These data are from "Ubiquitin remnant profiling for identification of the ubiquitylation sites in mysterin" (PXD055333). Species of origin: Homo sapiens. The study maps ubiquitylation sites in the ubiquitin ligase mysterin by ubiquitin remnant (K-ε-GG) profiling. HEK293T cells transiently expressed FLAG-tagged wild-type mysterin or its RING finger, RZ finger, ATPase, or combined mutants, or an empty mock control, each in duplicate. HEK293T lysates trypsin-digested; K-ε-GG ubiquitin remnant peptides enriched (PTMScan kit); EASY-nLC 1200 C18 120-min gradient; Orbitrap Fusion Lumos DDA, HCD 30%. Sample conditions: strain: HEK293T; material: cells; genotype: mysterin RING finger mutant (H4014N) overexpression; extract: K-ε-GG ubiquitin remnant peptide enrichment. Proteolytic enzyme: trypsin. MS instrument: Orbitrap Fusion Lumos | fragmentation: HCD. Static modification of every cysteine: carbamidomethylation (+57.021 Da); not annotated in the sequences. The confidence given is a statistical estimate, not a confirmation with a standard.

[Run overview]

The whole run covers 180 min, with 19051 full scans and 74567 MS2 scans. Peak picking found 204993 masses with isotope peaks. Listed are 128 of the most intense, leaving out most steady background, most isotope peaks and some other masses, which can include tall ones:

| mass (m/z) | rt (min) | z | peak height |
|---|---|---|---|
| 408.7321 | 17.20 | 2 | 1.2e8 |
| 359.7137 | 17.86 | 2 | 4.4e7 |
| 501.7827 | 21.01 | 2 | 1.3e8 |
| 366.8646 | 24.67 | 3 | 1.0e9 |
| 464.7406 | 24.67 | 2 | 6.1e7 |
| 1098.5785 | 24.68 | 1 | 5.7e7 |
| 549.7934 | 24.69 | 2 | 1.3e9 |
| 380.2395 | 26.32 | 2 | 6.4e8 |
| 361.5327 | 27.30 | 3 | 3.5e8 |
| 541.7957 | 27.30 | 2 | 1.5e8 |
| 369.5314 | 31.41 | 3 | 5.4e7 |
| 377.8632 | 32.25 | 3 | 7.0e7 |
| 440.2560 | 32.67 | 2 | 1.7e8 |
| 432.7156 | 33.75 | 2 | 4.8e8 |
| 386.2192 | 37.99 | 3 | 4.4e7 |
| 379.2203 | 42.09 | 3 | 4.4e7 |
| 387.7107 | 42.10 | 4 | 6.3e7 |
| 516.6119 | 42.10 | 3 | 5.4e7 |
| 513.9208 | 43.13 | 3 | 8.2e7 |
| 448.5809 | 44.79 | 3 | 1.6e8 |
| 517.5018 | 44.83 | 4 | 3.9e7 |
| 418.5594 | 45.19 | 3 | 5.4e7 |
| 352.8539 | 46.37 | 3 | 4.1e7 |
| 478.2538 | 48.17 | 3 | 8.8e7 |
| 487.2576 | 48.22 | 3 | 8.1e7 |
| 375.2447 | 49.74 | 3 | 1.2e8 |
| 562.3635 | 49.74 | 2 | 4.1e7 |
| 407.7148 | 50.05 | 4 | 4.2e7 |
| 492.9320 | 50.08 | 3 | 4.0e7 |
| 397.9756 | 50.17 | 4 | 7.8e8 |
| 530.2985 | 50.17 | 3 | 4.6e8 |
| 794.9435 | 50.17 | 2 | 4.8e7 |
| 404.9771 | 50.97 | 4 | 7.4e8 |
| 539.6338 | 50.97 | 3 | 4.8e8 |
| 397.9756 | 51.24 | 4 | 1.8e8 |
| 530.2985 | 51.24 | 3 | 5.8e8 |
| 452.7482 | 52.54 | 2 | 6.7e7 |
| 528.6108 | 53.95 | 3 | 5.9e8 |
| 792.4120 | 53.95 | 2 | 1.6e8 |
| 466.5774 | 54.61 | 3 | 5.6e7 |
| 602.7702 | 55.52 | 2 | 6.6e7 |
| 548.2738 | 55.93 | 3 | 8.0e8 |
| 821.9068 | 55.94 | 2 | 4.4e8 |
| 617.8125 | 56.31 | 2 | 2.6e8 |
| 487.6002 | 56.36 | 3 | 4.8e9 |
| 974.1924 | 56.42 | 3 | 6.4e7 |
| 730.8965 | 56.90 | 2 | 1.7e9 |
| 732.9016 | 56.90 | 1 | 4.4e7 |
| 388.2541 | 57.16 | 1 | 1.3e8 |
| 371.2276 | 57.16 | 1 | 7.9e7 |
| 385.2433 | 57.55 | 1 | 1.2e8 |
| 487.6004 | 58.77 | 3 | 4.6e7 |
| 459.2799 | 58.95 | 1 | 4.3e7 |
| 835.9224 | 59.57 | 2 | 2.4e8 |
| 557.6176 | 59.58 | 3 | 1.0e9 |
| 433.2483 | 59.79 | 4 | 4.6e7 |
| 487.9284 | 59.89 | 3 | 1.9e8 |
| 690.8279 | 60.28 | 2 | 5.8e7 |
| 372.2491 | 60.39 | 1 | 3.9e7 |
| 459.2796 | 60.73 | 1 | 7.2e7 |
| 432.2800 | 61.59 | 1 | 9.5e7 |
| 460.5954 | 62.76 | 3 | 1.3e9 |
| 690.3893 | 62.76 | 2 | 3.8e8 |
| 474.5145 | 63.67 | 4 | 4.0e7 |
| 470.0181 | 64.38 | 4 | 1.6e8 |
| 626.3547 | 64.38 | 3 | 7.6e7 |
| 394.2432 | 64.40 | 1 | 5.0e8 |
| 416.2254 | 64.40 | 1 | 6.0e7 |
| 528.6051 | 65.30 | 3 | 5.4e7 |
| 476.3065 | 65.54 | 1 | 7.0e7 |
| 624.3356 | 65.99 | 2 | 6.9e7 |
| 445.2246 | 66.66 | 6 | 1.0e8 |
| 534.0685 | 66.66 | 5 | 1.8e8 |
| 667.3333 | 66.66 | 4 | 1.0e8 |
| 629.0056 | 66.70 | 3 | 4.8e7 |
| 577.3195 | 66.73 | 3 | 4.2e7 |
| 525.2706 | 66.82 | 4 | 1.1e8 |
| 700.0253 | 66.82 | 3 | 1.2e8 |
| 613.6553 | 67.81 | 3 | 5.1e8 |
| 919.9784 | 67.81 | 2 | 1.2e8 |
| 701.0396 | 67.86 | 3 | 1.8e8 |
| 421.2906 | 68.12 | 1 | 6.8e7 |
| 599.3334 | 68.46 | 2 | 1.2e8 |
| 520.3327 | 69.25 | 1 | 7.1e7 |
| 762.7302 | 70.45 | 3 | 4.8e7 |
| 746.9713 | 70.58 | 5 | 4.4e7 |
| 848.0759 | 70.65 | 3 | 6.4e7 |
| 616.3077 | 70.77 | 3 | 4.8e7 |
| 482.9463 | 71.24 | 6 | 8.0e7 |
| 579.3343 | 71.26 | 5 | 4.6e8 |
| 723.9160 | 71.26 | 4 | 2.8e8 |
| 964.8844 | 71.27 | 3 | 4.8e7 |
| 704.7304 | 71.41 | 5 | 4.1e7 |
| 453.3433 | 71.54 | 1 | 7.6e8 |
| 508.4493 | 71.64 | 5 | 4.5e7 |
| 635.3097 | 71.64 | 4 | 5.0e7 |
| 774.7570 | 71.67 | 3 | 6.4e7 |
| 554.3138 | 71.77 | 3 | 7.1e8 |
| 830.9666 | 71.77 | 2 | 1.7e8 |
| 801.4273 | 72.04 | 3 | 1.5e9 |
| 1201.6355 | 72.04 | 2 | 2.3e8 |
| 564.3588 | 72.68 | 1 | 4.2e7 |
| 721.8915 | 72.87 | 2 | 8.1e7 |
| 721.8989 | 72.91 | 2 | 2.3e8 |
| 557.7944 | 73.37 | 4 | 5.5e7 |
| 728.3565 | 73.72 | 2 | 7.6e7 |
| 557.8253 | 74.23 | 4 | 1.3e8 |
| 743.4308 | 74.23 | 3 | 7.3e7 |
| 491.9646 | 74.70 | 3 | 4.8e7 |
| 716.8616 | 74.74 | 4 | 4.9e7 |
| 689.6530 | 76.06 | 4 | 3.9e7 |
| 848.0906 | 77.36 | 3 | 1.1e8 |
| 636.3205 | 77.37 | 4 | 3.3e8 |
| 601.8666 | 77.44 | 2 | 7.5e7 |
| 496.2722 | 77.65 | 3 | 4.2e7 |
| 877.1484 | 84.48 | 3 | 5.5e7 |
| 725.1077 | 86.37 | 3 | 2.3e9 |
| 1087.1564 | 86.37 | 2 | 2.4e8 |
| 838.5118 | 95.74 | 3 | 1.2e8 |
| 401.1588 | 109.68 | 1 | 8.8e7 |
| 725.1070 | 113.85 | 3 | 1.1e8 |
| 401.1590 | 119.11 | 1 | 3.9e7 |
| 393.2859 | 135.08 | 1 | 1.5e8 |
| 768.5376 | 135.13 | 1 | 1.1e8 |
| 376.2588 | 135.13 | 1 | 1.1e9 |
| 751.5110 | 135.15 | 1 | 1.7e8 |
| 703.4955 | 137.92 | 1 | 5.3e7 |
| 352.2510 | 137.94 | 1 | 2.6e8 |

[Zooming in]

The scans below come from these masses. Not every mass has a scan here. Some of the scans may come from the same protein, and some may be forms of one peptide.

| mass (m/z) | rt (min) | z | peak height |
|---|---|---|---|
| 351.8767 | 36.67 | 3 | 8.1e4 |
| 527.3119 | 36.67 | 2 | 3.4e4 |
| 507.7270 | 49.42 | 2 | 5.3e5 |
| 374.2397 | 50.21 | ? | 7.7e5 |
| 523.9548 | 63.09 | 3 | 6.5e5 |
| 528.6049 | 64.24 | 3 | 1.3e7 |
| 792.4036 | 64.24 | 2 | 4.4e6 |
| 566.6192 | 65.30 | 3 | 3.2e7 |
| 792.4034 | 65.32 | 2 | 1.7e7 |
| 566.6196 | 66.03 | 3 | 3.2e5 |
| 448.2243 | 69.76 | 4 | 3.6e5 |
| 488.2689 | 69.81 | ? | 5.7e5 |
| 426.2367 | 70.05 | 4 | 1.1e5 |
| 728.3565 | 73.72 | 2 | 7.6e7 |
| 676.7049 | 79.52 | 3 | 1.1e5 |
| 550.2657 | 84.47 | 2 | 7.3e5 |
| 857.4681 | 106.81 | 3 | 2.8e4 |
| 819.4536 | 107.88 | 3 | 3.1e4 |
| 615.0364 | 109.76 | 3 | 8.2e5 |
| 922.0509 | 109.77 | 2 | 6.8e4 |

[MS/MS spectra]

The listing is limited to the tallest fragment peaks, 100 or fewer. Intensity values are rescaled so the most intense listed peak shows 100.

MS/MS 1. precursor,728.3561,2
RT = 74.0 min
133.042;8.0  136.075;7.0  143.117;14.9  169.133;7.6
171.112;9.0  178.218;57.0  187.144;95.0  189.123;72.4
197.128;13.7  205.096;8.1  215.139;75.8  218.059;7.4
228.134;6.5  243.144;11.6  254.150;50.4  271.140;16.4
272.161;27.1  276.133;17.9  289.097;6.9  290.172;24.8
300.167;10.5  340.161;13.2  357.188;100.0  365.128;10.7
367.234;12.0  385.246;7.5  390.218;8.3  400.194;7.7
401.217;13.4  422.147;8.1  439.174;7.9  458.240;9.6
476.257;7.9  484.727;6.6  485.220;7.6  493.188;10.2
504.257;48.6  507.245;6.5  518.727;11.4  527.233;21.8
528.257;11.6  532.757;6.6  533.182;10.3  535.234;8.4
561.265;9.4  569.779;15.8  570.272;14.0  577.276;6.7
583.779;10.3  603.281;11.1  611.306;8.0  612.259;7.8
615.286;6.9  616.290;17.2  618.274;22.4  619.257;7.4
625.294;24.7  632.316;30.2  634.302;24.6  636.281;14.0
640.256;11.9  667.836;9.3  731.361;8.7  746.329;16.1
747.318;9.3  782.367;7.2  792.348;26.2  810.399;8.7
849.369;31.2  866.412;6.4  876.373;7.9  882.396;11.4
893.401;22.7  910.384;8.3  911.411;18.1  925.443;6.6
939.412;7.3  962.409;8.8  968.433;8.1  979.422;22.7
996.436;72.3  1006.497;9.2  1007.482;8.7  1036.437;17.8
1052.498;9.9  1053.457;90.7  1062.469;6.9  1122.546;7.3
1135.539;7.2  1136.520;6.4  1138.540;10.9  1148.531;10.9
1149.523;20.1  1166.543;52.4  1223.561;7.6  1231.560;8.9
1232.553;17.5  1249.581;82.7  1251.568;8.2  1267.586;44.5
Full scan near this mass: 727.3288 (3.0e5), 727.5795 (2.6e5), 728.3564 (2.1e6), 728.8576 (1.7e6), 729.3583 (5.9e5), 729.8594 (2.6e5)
Sequences that fit: {"NK[+114.0429]FQCGFGLTIG": 0.99}
Protein: Mitochondrial import receptor subunit TOM40 homolog (TOMM40, O96008)
Labelled peaks: 133.042 C(cam) immonium, 171.112 y2-18, 187.144 internal-LT-28, 189.123 y2, 197.128 internal-LT-18, 205.096 internal-GF, 215.139 internal-LT, 218.059 internal-CG, 272.161 y3-18, 276.133 internal-FQ, 289.097 internal-QC, 290.172 y3, 340.161 b2-17, 357.188 b2, 365.128 internal-CGF, 385.246 y4-18, 422.147 internal-CGFG, 493.188 internal-FQCG, 504.257 b3, 527.233 b8(2+), 583.779 b9(2+), 615.286 b4-17, 625.294 b10-18(2+), 632.316 b4, 634.302 b10(2+), 792.348 b5, 849.369 b6, 996.436 b7, 1036.437 b8-17, 1053.457 b8, 1148.531 b9-18, 1149.523 b9-17, 1166.543 b9, 1249.581 b10-18, 1267.586 b10

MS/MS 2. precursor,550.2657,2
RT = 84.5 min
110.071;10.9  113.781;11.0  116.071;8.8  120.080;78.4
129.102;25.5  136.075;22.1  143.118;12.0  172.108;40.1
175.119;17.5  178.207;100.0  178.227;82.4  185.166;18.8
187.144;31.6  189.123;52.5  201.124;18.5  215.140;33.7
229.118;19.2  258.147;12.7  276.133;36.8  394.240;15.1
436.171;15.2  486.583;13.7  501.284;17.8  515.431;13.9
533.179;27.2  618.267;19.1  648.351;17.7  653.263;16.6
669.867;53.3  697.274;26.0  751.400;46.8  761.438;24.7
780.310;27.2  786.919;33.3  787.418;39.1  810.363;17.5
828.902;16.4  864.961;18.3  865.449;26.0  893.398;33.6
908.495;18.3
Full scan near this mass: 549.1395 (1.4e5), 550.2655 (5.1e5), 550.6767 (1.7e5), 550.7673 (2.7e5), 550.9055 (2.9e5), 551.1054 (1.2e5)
Compared with scan 1, this peptide measures about 356.18 Da lighter. The peaks in common include that scan's y2. Moved by the same mass: that scan's b4 to 276.133 (b2 here), b8 to 697.274 (b6 here), b9 to 810.363 (b7 here).
Sequences that fit: {"FQCGFGLTIG": 0.99}
Protein: Mitochondrial import receptor subunit TOM40 homolog (TOMM40, O96008)
Labelled peaks: 120.080 F immonium, 189.123 y2, 276.133 b2, 697.274 b6, 810.363 b7, 893.398 b8-18

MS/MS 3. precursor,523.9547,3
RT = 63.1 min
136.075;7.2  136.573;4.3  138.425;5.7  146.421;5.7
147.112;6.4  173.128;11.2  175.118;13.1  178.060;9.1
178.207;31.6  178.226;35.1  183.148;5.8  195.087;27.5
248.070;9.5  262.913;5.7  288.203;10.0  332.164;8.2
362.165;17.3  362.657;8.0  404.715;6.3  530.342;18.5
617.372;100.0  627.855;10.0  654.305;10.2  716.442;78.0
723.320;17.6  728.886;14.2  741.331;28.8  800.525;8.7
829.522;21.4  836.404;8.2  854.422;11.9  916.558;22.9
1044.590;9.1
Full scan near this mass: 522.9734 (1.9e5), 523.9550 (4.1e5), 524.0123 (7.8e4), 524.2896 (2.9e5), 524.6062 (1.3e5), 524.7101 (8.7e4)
Sequences that fit: {"GHPSFQSLVSK[+114.0429]LR": 0.99}
Protein: Nonsense-mediated mRNA decay factor SMG9 (SMG9, Q9H0W8)
Labelled peaks: 175.118 y1, 195.087 b2, 288.203 y2, 362.165 b7-18(2+), 362.657 b7-17(2+), 530.342 y3, 617.372 y4, 654.305 b6, 716.442 y5, 723.320 b7-18, 741.331 b7, 829.522 y6, 836.404 b8-18, 854.422 b8, 916.558 y7

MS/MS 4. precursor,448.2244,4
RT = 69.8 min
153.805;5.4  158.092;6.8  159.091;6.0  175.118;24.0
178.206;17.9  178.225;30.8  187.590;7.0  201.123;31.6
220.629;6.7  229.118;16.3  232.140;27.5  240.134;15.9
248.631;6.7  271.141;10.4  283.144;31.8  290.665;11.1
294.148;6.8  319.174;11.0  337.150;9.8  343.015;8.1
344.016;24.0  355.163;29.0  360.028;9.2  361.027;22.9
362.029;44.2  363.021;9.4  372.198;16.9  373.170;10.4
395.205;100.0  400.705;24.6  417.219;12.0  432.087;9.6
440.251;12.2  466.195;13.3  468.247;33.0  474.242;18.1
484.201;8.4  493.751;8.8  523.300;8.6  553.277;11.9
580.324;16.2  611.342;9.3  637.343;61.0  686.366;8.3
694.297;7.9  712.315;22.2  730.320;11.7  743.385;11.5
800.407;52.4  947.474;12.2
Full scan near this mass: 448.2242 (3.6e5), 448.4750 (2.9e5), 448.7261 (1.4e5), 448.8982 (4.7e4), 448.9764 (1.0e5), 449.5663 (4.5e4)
Sequences that fit: {"EKDLEDLFYK[+114.0429]YGR": 0.99}
Protein: Serine/arginine-rich splicing factor 9 (SRSF9, Q13242)
Labelled peaks: 158.092 y1-17, 175.118 y1, 201.123 internal-DL-28, 229.118 internal-DL, 232.140 y2, 240.134 b2-18, 319.174 y4(2+), 355.163 b3-18, 373.170 b3, 395.205 y3, 400.705 y5(2+), 468.247 b4-18, 474.242 y6(2+), 553.277 internal-FYK[+114.0429], 637.343 y4, 712.315 b6-18, 730.320 b6, 800.407 y5, 947.474 y6

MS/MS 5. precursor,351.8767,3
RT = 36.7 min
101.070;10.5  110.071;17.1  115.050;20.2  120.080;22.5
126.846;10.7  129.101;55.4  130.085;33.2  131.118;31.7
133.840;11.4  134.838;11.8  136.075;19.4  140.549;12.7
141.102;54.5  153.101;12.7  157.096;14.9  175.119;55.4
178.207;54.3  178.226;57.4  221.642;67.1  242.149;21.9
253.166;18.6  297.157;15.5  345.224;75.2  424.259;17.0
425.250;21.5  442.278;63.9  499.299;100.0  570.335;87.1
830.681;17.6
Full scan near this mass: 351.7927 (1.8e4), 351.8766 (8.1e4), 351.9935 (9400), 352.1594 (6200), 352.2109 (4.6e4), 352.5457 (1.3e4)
Sequences that fit: {"LQK[+114.0429]AGPGLR": 0.99}
Protein: Methyltransferase-like protein 25B (METTL25B, Q96FB5)
Labelled peaks: 101.070 Q immonium, 175.119 y1, 221.642 y4(2+), 242.149 b2, 345.224 y3, 425.250 y4-17, 442.278 y4, 499.299 y5, 570.335 y6

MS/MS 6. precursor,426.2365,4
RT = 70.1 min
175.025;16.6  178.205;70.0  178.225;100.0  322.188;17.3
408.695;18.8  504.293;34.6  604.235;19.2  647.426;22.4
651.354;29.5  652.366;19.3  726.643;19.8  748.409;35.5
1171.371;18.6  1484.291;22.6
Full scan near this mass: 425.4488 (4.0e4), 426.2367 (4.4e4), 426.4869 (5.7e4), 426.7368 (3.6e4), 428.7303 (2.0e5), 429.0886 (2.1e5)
Sequences that fit: {"LAHLVLFCPFSK[+114.0429]R": 0.90}
Protein: Divergent protein kinase domain 1B (DIPK1B, Q5VUD6)
Labelled peaks: 322.188 b3, 504.293 y3, 647.426 b6, 651.354 y4, 748.409 y5

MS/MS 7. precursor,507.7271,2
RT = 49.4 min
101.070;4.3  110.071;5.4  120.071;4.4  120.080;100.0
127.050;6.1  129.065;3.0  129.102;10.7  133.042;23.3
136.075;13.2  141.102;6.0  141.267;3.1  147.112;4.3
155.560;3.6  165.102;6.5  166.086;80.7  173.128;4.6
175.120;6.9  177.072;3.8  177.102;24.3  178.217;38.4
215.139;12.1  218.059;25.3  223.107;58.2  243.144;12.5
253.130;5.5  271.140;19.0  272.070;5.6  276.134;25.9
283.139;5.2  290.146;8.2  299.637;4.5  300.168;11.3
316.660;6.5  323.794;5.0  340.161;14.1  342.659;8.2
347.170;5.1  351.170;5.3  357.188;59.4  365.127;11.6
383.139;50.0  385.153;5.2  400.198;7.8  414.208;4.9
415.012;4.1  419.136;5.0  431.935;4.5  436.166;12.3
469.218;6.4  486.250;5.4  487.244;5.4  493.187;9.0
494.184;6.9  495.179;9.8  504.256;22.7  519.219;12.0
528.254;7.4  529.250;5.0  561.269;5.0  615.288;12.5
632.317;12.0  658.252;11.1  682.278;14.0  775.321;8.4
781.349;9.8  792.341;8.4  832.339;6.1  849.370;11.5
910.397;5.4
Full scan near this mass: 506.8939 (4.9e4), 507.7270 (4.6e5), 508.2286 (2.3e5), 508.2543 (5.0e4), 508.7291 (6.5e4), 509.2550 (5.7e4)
Compared with scan 1, this peptide measures about 441.26 Da lighter. The peaks in common include that scan's b2, b3, b4, b5 and b6.
Sequences that fit: {"NK[+114.0429]FQCGF": 0.98}
Protein: Mitochondrial import receptor subunit TOM40 homolog (TOMM40, O96008)
Labelled peaks: 101.070 Q immonium, 120.080 F immonium, 133.042 C(cam) immonium, 166.086 y1, 218.059 internal-CG, 223.107 y2, 276.134 internal-FQ, 316.660 b4(2+), 340.161 b2-17, 357.188 b2, 365.127 y3-18, 383.139 y3, 436.166 internal-FQC, 486.250 b3-18, 493.187 y4-18, 504.256 b3, 615.288 b4-17, 632.317 b4, 775.321 b5-17, 792.341 b5, 832.339 b6-17, 849.370 b6

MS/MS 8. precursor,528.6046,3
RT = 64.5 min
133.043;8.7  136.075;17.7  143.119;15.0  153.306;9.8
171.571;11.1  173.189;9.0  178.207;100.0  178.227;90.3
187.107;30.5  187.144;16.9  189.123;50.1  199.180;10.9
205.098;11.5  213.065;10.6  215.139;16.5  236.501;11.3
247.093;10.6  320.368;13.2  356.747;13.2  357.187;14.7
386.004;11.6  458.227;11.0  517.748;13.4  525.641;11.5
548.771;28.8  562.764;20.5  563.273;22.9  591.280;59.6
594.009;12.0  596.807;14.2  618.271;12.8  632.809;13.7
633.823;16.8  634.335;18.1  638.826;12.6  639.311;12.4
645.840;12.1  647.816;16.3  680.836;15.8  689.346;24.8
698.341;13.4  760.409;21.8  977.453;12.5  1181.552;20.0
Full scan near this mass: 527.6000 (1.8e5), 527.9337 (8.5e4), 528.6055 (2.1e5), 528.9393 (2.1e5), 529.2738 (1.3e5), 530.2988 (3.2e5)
Compared with scan 1, this peptide measures about 128.09 Da heavier. The peaks in common include that scan's y2. Shifted by that mass, divided by the ion's charge: that scan's b4 to 760.409 (b5 here), b6 to 977.453 (b7 here), b8 to 1181.552 (b9 here), b8(2+) to 591.280 (b9(2+) here), b9(2+) to 647.816 (b10(2+) here).
Sequences that fit: {"K[+114.0429]NKFQCGFGLTIG": 0.95}
Protein: Mitochondrial import receptor subunit TOM40 homolog (TOMM40, O96008)
Labelled peaks: 133.043 C(cam) immonium, 189.123 y2, 357.187 b2, 562.764 b8(2+), 591.280 b9(2+), 638.826 b10-18(2+), 639.311 b10-17(2+), 647.816 b10(2+), 689.346 b11-18(2+), 698.341 b11(2+), 760.409 b5, 977.453 b7, 1181.552 b9

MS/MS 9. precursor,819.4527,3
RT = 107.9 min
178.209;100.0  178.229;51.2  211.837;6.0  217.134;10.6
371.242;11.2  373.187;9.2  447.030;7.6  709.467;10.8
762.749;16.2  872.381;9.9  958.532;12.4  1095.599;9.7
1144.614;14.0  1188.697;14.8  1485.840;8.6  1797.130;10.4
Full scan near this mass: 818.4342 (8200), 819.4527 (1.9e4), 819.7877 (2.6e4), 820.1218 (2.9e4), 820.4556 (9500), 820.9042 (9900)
Sequences that fit: {"GLPFQANAQDIINFFAPLKPVR": 0.60}
Protein: G-rich sequence factor 1 (GRSF1, Q12849), if the peptide is right
Labelled peaks: 371.242 y3, 709.467 y6, 762.749 y20(3+), 1188.697 y10

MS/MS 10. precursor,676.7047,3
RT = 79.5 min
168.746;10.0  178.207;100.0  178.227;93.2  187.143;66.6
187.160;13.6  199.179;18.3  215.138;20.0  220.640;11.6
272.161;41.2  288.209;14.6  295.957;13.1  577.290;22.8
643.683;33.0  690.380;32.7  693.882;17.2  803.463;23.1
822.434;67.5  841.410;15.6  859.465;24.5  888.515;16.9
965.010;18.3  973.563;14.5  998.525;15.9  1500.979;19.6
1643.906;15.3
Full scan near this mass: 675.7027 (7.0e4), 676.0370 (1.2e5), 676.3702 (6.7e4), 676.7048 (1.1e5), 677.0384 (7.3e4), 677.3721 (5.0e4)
Sequences that fit: {"TIGLPEDSK[+114.0429]AVLLLDSSR": 0.90}
Protein: Jerky protein homolog (JRK, O75564)
Labelled peaks: 187.143 a2, 215.138 b2, 272.161 b3, 577.290 y5, 690.380 y6, 803.463 y7, 822.434 y14(2+), 973.563 y9

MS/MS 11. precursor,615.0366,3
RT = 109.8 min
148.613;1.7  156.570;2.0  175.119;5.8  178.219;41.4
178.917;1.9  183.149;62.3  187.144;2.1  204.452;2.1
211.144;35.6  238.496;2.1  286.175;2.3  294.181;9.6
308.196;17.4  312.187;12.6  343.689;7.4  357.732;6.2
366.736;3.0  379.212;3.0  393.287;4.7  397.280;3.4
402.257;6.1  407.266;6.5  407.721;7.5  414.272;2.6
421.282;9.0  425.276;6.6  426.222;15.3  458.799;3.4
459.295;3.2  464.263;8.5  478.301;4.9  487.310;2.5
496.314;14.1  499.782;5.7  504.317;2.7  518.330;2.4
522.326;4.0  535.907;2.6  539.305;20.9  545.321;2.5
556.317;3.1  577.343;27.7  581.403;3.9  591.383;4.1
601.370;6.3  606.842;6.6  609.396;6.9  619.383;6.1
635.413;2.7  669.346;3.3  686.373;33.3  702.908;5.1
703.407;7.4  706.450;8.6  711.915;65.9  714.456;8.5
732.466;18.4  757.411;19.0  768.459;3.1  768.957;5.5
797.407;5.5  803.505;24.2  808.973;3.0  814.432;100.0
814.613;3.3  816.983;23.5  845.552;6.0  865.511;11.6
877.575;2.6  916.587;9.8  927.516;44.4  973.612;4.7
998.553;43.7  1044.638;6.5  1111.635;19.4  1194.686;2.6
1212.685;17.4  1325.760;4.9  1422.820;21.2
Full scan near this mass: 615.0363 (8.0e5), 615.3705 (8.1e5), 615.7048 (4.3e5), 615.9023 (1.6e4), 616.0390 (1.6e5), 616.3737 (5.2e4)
Sequences that fit: {"LPPLPLTLALGAFLNHR": 0.99}
Protein: Mitochondrial import receptor subunit TOM40 homolog (TOMM40, O96008)
Labelled peaks: 175.119 y1, 183.149 a2, 211.144 b2, 286.175 internal-TLA, 308.196 b3, 343.689 y5(2+), 379.212 y6(2+), 393.287 a4, 407.721 y7(2+), 421.282 b4, 425.276 internal-LPLT, 426.222 y3, 464.263 y8(2+), 496.314 internal-PLTLA, 499.782 y9(2+), 518.330 b5, 522.326 internal-PLPLT, 539.305 y4, 556.317 y10(2+), 577.343 y16(3+), 606.842 y11(2+), 609.396 internal-PLTLAL, 619.383 internal-PPLPLT, 635.413 internal-PLPLTL, 669.346 y5-17, 686.373 y5, 702.908 y13-18(2+), 703.407 y13-17(2+), 711.915 y13(2+), 714.456 b7-18, 732.466 b7, 757.411 y6, 768.459 y14(2+), 768.957 y14(2+) isotope, 797.407 y7-17, 814.432 y7, 816.983 y15(2+), 845.552 b8, 865.511 y16(2+), 916.587 b9, 927.516 y8, 998.553 y9, 1111.635 y10, 1194.686 y11-18, 1212.685 y11, 1325.760 y12, 1422.820 y13

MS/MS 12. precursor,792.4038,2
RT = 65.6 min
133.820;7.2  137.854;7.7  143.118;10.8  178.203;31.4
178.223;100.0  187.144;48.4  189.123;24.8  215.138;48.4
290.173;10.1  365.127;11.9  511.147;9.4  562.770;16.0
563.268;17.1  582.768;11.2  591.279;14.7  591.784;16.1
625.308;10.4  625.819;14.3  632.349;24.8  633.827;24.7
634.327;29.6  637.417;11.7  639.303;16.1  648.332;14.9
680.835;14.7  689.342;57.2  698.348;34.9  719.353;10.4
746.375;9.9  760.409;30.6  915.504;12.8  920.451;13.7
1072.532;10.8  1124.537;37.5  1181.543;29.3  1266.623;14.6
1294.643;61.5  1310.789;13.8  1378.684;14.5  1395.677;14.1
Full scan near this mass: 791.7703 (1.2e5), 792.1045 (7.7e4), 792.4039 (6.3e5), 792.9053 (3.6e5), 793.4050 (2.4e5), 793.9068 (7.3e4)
Same neutral mass as scan 8, in a different charge state. A modification may sit on another residue here, which would move the fragments between the two sites. The peaks in common include scan 8's b5, b8(2+), b9, b9(2+), b11(2+) and y2.
Sequences that fit: {"KNK[+114.0429]FQCGFGLTIG": 0.65, "K[+114.0429]NKFQCGFGLTIG": 0.30}
Protein: Mitochondrial import receptor subunit TOM40 homolog (TOMM40, O96008)
Labelled peaks, assuming the first: 187.144 internal-LT-28, 189.123 y2, 215.138 internal-LT, 290.173 y3, 365.127 internal-CGF, 562.770 b8(2+), 563.268 b8(2+) isotope, 582.768 b9-17(2+), 591.279 b9(2+), 591.784 b9(2+) isotope, 632.349 b4, 639.303 b10-17(2+), 689.342 b11-18(2+), 698.348 b11(2+), 719.353 y12-18(2+), 746.375 b12-17(2+), 760.409 b5, 920.451 b6, 1124.537 b8, 1181.543 b9, 1294.643 b10, 1378.684 b11-17, 1395.677 b11

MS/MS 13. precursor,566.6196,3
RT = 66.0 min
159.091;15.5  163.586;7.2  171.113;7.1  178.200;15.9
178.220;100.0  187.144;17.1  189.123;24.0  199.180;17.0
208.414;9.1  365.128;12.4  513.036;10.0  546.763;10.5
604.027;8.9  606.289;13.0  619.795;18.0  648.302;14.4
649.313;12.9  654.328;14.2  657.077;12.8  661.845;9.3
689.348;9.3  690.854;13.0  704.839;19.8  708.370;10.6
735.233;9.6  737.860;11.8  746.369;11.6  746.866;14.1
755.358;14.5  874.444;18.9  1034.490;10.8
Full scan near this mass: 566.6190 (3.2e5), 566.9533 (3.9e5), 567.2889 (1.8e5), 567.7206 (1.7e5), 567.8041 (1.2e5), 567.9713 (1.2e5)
Compared with scan 8, the neutral mass is about 114.04 Da heavier. Recurring here: scan 8's y2. Shifted by that mass, divided by the ion's charge: scan 8's b5 to 874.444, b8(2+) to 619.795, b9(2+) to 648.302, b10(2+) to 704.839, b11(2+) to 755.358.
Sequences that fit: {"K[+114.0429]NK[+114.0429]FQCGFGLTIG": 0.75}
Protein: Mitochondrial import receptor subunit TOM40 homolog (TOMM40, O96008), if the peptide is right
Labelled peaks: 171.113 y2-18, 189.123 y2, 365.128 internal-CGF, 619.795 b8(2+), 648.302 b9(2+), 704.839 b10(2+), 746.369 b11-18(2+), 746.866 b11-17(2+), 755.358 b11(2+), 874.444 b5, 1034.490 b6

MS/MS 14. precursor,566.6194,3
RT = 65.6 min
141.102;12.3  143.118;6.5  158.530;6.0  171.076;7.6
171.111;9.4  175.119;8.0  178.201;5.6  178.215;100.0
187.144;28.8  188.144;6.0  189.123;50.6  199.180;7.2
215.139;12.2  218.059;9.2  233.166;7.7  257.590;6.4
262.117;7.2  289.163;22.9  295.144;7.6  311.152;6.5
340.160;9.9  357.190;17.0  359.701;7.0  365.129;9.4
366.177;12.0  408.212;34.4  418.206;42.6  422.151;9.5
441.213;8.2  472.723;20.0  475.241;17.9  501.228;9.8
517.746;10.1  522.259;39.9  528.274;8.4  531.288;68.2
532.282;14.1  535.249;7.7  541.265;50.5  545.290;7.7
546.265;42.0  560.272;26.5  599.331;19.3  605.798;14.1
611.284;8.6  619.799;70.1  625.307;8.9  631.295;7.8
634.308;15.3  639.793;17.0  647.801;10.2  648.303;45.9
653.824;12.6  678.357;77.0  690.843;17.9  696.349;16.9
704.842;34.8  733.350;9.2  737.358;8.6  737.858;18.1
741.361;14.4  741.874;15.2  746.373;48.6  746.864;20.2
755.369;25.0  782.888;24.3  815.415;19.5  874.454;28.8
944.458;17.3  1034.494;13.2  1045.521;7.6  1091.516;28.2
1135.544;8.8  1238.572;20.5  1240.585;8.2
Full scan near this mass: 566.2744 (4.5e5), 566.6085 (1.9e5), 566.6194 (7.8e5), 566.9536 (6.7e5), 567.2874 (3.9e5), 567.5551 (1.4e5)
Against scan 8, the neutral mass is about 114.04 Da heavier. The peaks in common include that scan's b2 and y2. Moved by the same mass, divided by the ion's charge: scan 8's b5 to 874.454, b7 to 1091.516, b8(2+) to 619.799, b9(2+) to 648.303, b10(2+) to 704.842.
Sequences that fit: {"K[+114.0429]NK[+114.0429]FQCGFGLTIG": 0.75}
Protein: Mitochondrial import receptor subunit TOM40 homolog (TOMM40, O96008), if the peptide is right
Labelled peaks: 189.123 y2, 340.160 b2-17, 357.190 b2, 365.129 internal-CGF, 422.151 internal-CGFG, 517.746 b6(2+), 546.265 b7(2+), 599.331 b3, 611.284 b8-17(2+), 619.799 b8(2+), 639.793 b9-17(2+), 648.303 b9(2+), 704.842 b10(2+), 746.373 b11-18(2+), 746.864 b11-17(2+), 755.369 b11(2+), 874.454 b5, 1034.494 b6, 1091.516 b7, 1238.572 b8

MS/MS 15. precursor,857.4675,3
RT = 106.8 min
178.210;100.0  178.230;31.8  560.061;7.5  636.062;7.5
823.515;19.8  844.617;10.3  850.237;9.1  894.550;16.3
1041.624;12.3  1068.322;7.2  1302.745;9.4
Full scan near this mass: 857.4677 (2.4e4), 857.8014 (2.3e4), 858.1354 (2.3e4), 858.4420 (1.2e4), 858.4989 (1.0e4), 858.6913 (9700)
Sequences that fit: {"GLPFQANAQDIINFFAPLK[+114.0429]PVR": 0.60}
Protein: G-rich sequence factor 1 (GRSF1, Q12849), if the peptide is right
Labelled peaks: 823.515 y6, 894.550 y7, 1041.624 y8, 1302.745 y10

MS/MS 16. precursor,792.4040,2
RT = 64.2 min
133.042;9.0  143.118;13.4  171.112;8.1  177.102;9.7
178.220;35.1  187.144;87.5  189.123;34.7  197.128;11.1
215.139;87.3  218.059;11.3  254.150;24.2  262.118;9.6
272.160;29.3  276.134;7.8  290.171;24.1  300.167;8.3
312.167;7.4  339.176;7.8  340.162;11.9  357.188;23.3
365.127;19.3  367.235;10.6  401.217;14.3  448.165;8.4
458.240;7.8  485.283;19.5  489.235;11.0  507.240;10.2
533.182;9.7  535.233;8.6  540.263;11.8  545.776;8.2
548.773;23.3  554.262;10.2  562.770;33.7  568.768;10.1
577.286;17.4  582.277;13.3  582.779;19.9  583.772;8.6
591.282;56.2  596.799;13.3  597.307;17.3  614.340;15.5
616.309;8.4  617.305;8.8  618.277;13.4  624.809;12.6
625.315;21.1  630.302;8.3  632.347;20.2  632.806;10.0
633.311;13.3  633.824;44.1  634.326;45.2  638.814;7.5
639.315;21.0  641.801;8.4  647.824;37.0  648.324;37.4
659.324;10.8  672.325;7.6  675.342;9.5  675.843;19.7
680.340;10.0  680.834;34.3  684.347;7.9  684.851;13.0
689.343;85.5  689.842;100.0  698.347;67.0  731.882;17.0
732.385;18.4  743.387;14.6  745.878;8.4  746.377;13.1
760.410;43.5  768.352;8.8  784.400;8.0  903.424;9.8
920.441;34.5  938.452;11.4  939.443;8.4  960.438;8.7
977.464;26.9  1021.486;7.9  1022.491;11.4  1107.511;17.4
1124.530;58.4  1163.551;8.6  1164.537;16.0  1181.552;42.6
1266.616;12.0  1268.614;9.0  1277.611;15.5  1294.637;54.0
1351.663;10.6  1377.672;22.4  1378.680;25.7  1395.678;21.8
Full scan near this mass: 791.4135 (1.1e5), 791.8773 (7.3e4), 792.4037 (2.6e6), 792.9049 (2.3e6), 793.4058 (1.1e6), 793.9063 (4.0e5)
Same neutral mass as scan 8, in a different charge state and at about the same time. Recurring here: scan 8's b5, b7, b8(2+), b9, b9(2+), b10(2+), b11(2+) and y2.
Sequences that fit: {"K[+114.0429]NKFQCGFGLTIG": 0.98}
Protein: Mitochondrial import receptor subunit TOM40 homolog (TOMM40, O96008)
Labelled peaks: 133.042 C(cam) immonium, 171.112 y2-18, 187.144 internal-LT-28, 189.123 y2, 197.128 internal-LT-18, 215.139 internal-LT, 218.059 internal-CG, 262.118 internal-GFG, 272.160 y3-18, 276.134 internal-FQ, 290.171 y3, 339.176 b2-18, 340.162 b2-17, 357.188 b2, 365.127 internal-CGF, 485.283 b3, 489.235 b7(2+), 562.770 b8(2+), 582.277 b9-18(2+), 591.282 b9(2+), 614.340 b4-18, 632.347 b4, 638.814 b10-18(2+), 639.315 b10-17(2+), 647.824 b10(2+), 648.324 b10(2+) isotope, 689.343 b11-18(2+), 689.842 b11-18(2+) isotope, 698.347 b11(2+), 743.387 b5-17, 745.878 b12-18(2+), 746.377 b12-17(2+), 760.410 b5, 920.441 b6, 960.438 b7-17, 977.464 b7, 1107.511 b8-17, 1124.530 b8, 1163.551 b9-18, 1181.552 b9, 1277.611 b10-17, 1294.637 b10, 1377.672 b11-18, 1378.680 b11-18 isotope, 1395.678 b11

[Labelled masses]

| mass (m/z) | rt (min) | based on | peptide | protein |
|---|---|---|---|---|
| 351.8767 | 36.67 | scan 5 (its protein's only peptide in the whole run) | LQK[+114.0429]AGPGLR | METTL25B (rests on one peptide) |
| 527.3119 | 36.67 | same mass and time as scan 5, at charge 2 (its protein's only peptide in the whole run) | LQK[+114.0429]AGPGLR | METTL25B (rests on one peptide) |
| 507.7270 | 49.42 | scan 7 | NK[+114.0429]FQCGF | TOMM40 |
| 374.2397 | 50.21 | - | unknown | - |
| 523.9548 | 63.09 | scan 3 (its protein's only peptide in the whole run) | GHPSFQSLVSK[+114.0429]LR | SMG9 (rests on one peptide) |
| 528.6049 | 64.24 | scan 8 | K[+114.0429]NKFQCGFGLTIG | TOMM40 |
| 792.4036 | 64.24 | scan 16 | K[+114.0429]NKFQCGFGLTIG | TOMM40 |
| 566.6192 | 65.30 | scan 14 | K[+114.0429]NK[+114.0429]FQCGFGLTIG (uncertain) | TOMM40, if the peptide is right |
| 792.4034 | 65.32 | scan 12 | KNK[+114.0429]FQCGFGLTIG (site uncertain) | TOMM40 |
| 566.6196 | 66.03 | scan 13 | K[+114.0429]NK[+114.0429]FQCGFGLTIG (uncertain) | TOMM40, if the peptide is right |
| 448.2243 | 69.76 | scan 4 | EKDLEDLFYK[+114.0429]YGR | SRSF9 |
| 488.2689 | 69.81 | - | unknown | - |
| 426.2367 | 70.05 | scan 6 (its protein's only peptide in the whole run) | LAHLVLFCPFSK[+114.0429]R | DIPK1B (rests on one peptide) |
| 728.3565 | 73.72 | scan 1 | NK[+114.0429]FQCGFGLTIG | TOMM40 |
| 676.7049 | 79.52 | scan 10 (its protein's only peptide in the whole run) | TIGLPEDSK[+114.0429]AVLLLDSSR | JRK (rests on one peptide) |
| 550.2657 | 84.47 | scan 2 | FQCGFGLTIG | TOMM40 |
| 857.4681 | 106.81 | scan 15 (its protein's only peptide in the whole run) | GLPFQANAQDIINFFAPLK[+114.0429]PVR (uncertain) | GRSF1, if the peptide is right (rests on one peptide) |
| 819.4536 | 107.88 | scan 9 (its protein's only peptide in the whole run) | GLPFQANAQDIINFFAPLKPVR (uncertain) | GRSF1, if the peptide is right (rests on one peptide) |
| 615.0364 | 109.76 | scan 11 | LPPLPLTLALGAFLNHR | TOMM40 |
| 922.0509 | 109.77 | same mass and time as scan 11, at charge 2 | LPPLPLTLALGAFLNHR | TOMM40 |

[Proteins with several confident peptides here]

- Scans 1, 2, 7, 8, 11, 12 and 16: 5 peptides of Mitochondrial import receptor subunit TOM40 homolog (TOMM40, O96008). These scans cover residues 332-361 of its 361 residues. Scans 13 and 14 may belong here too.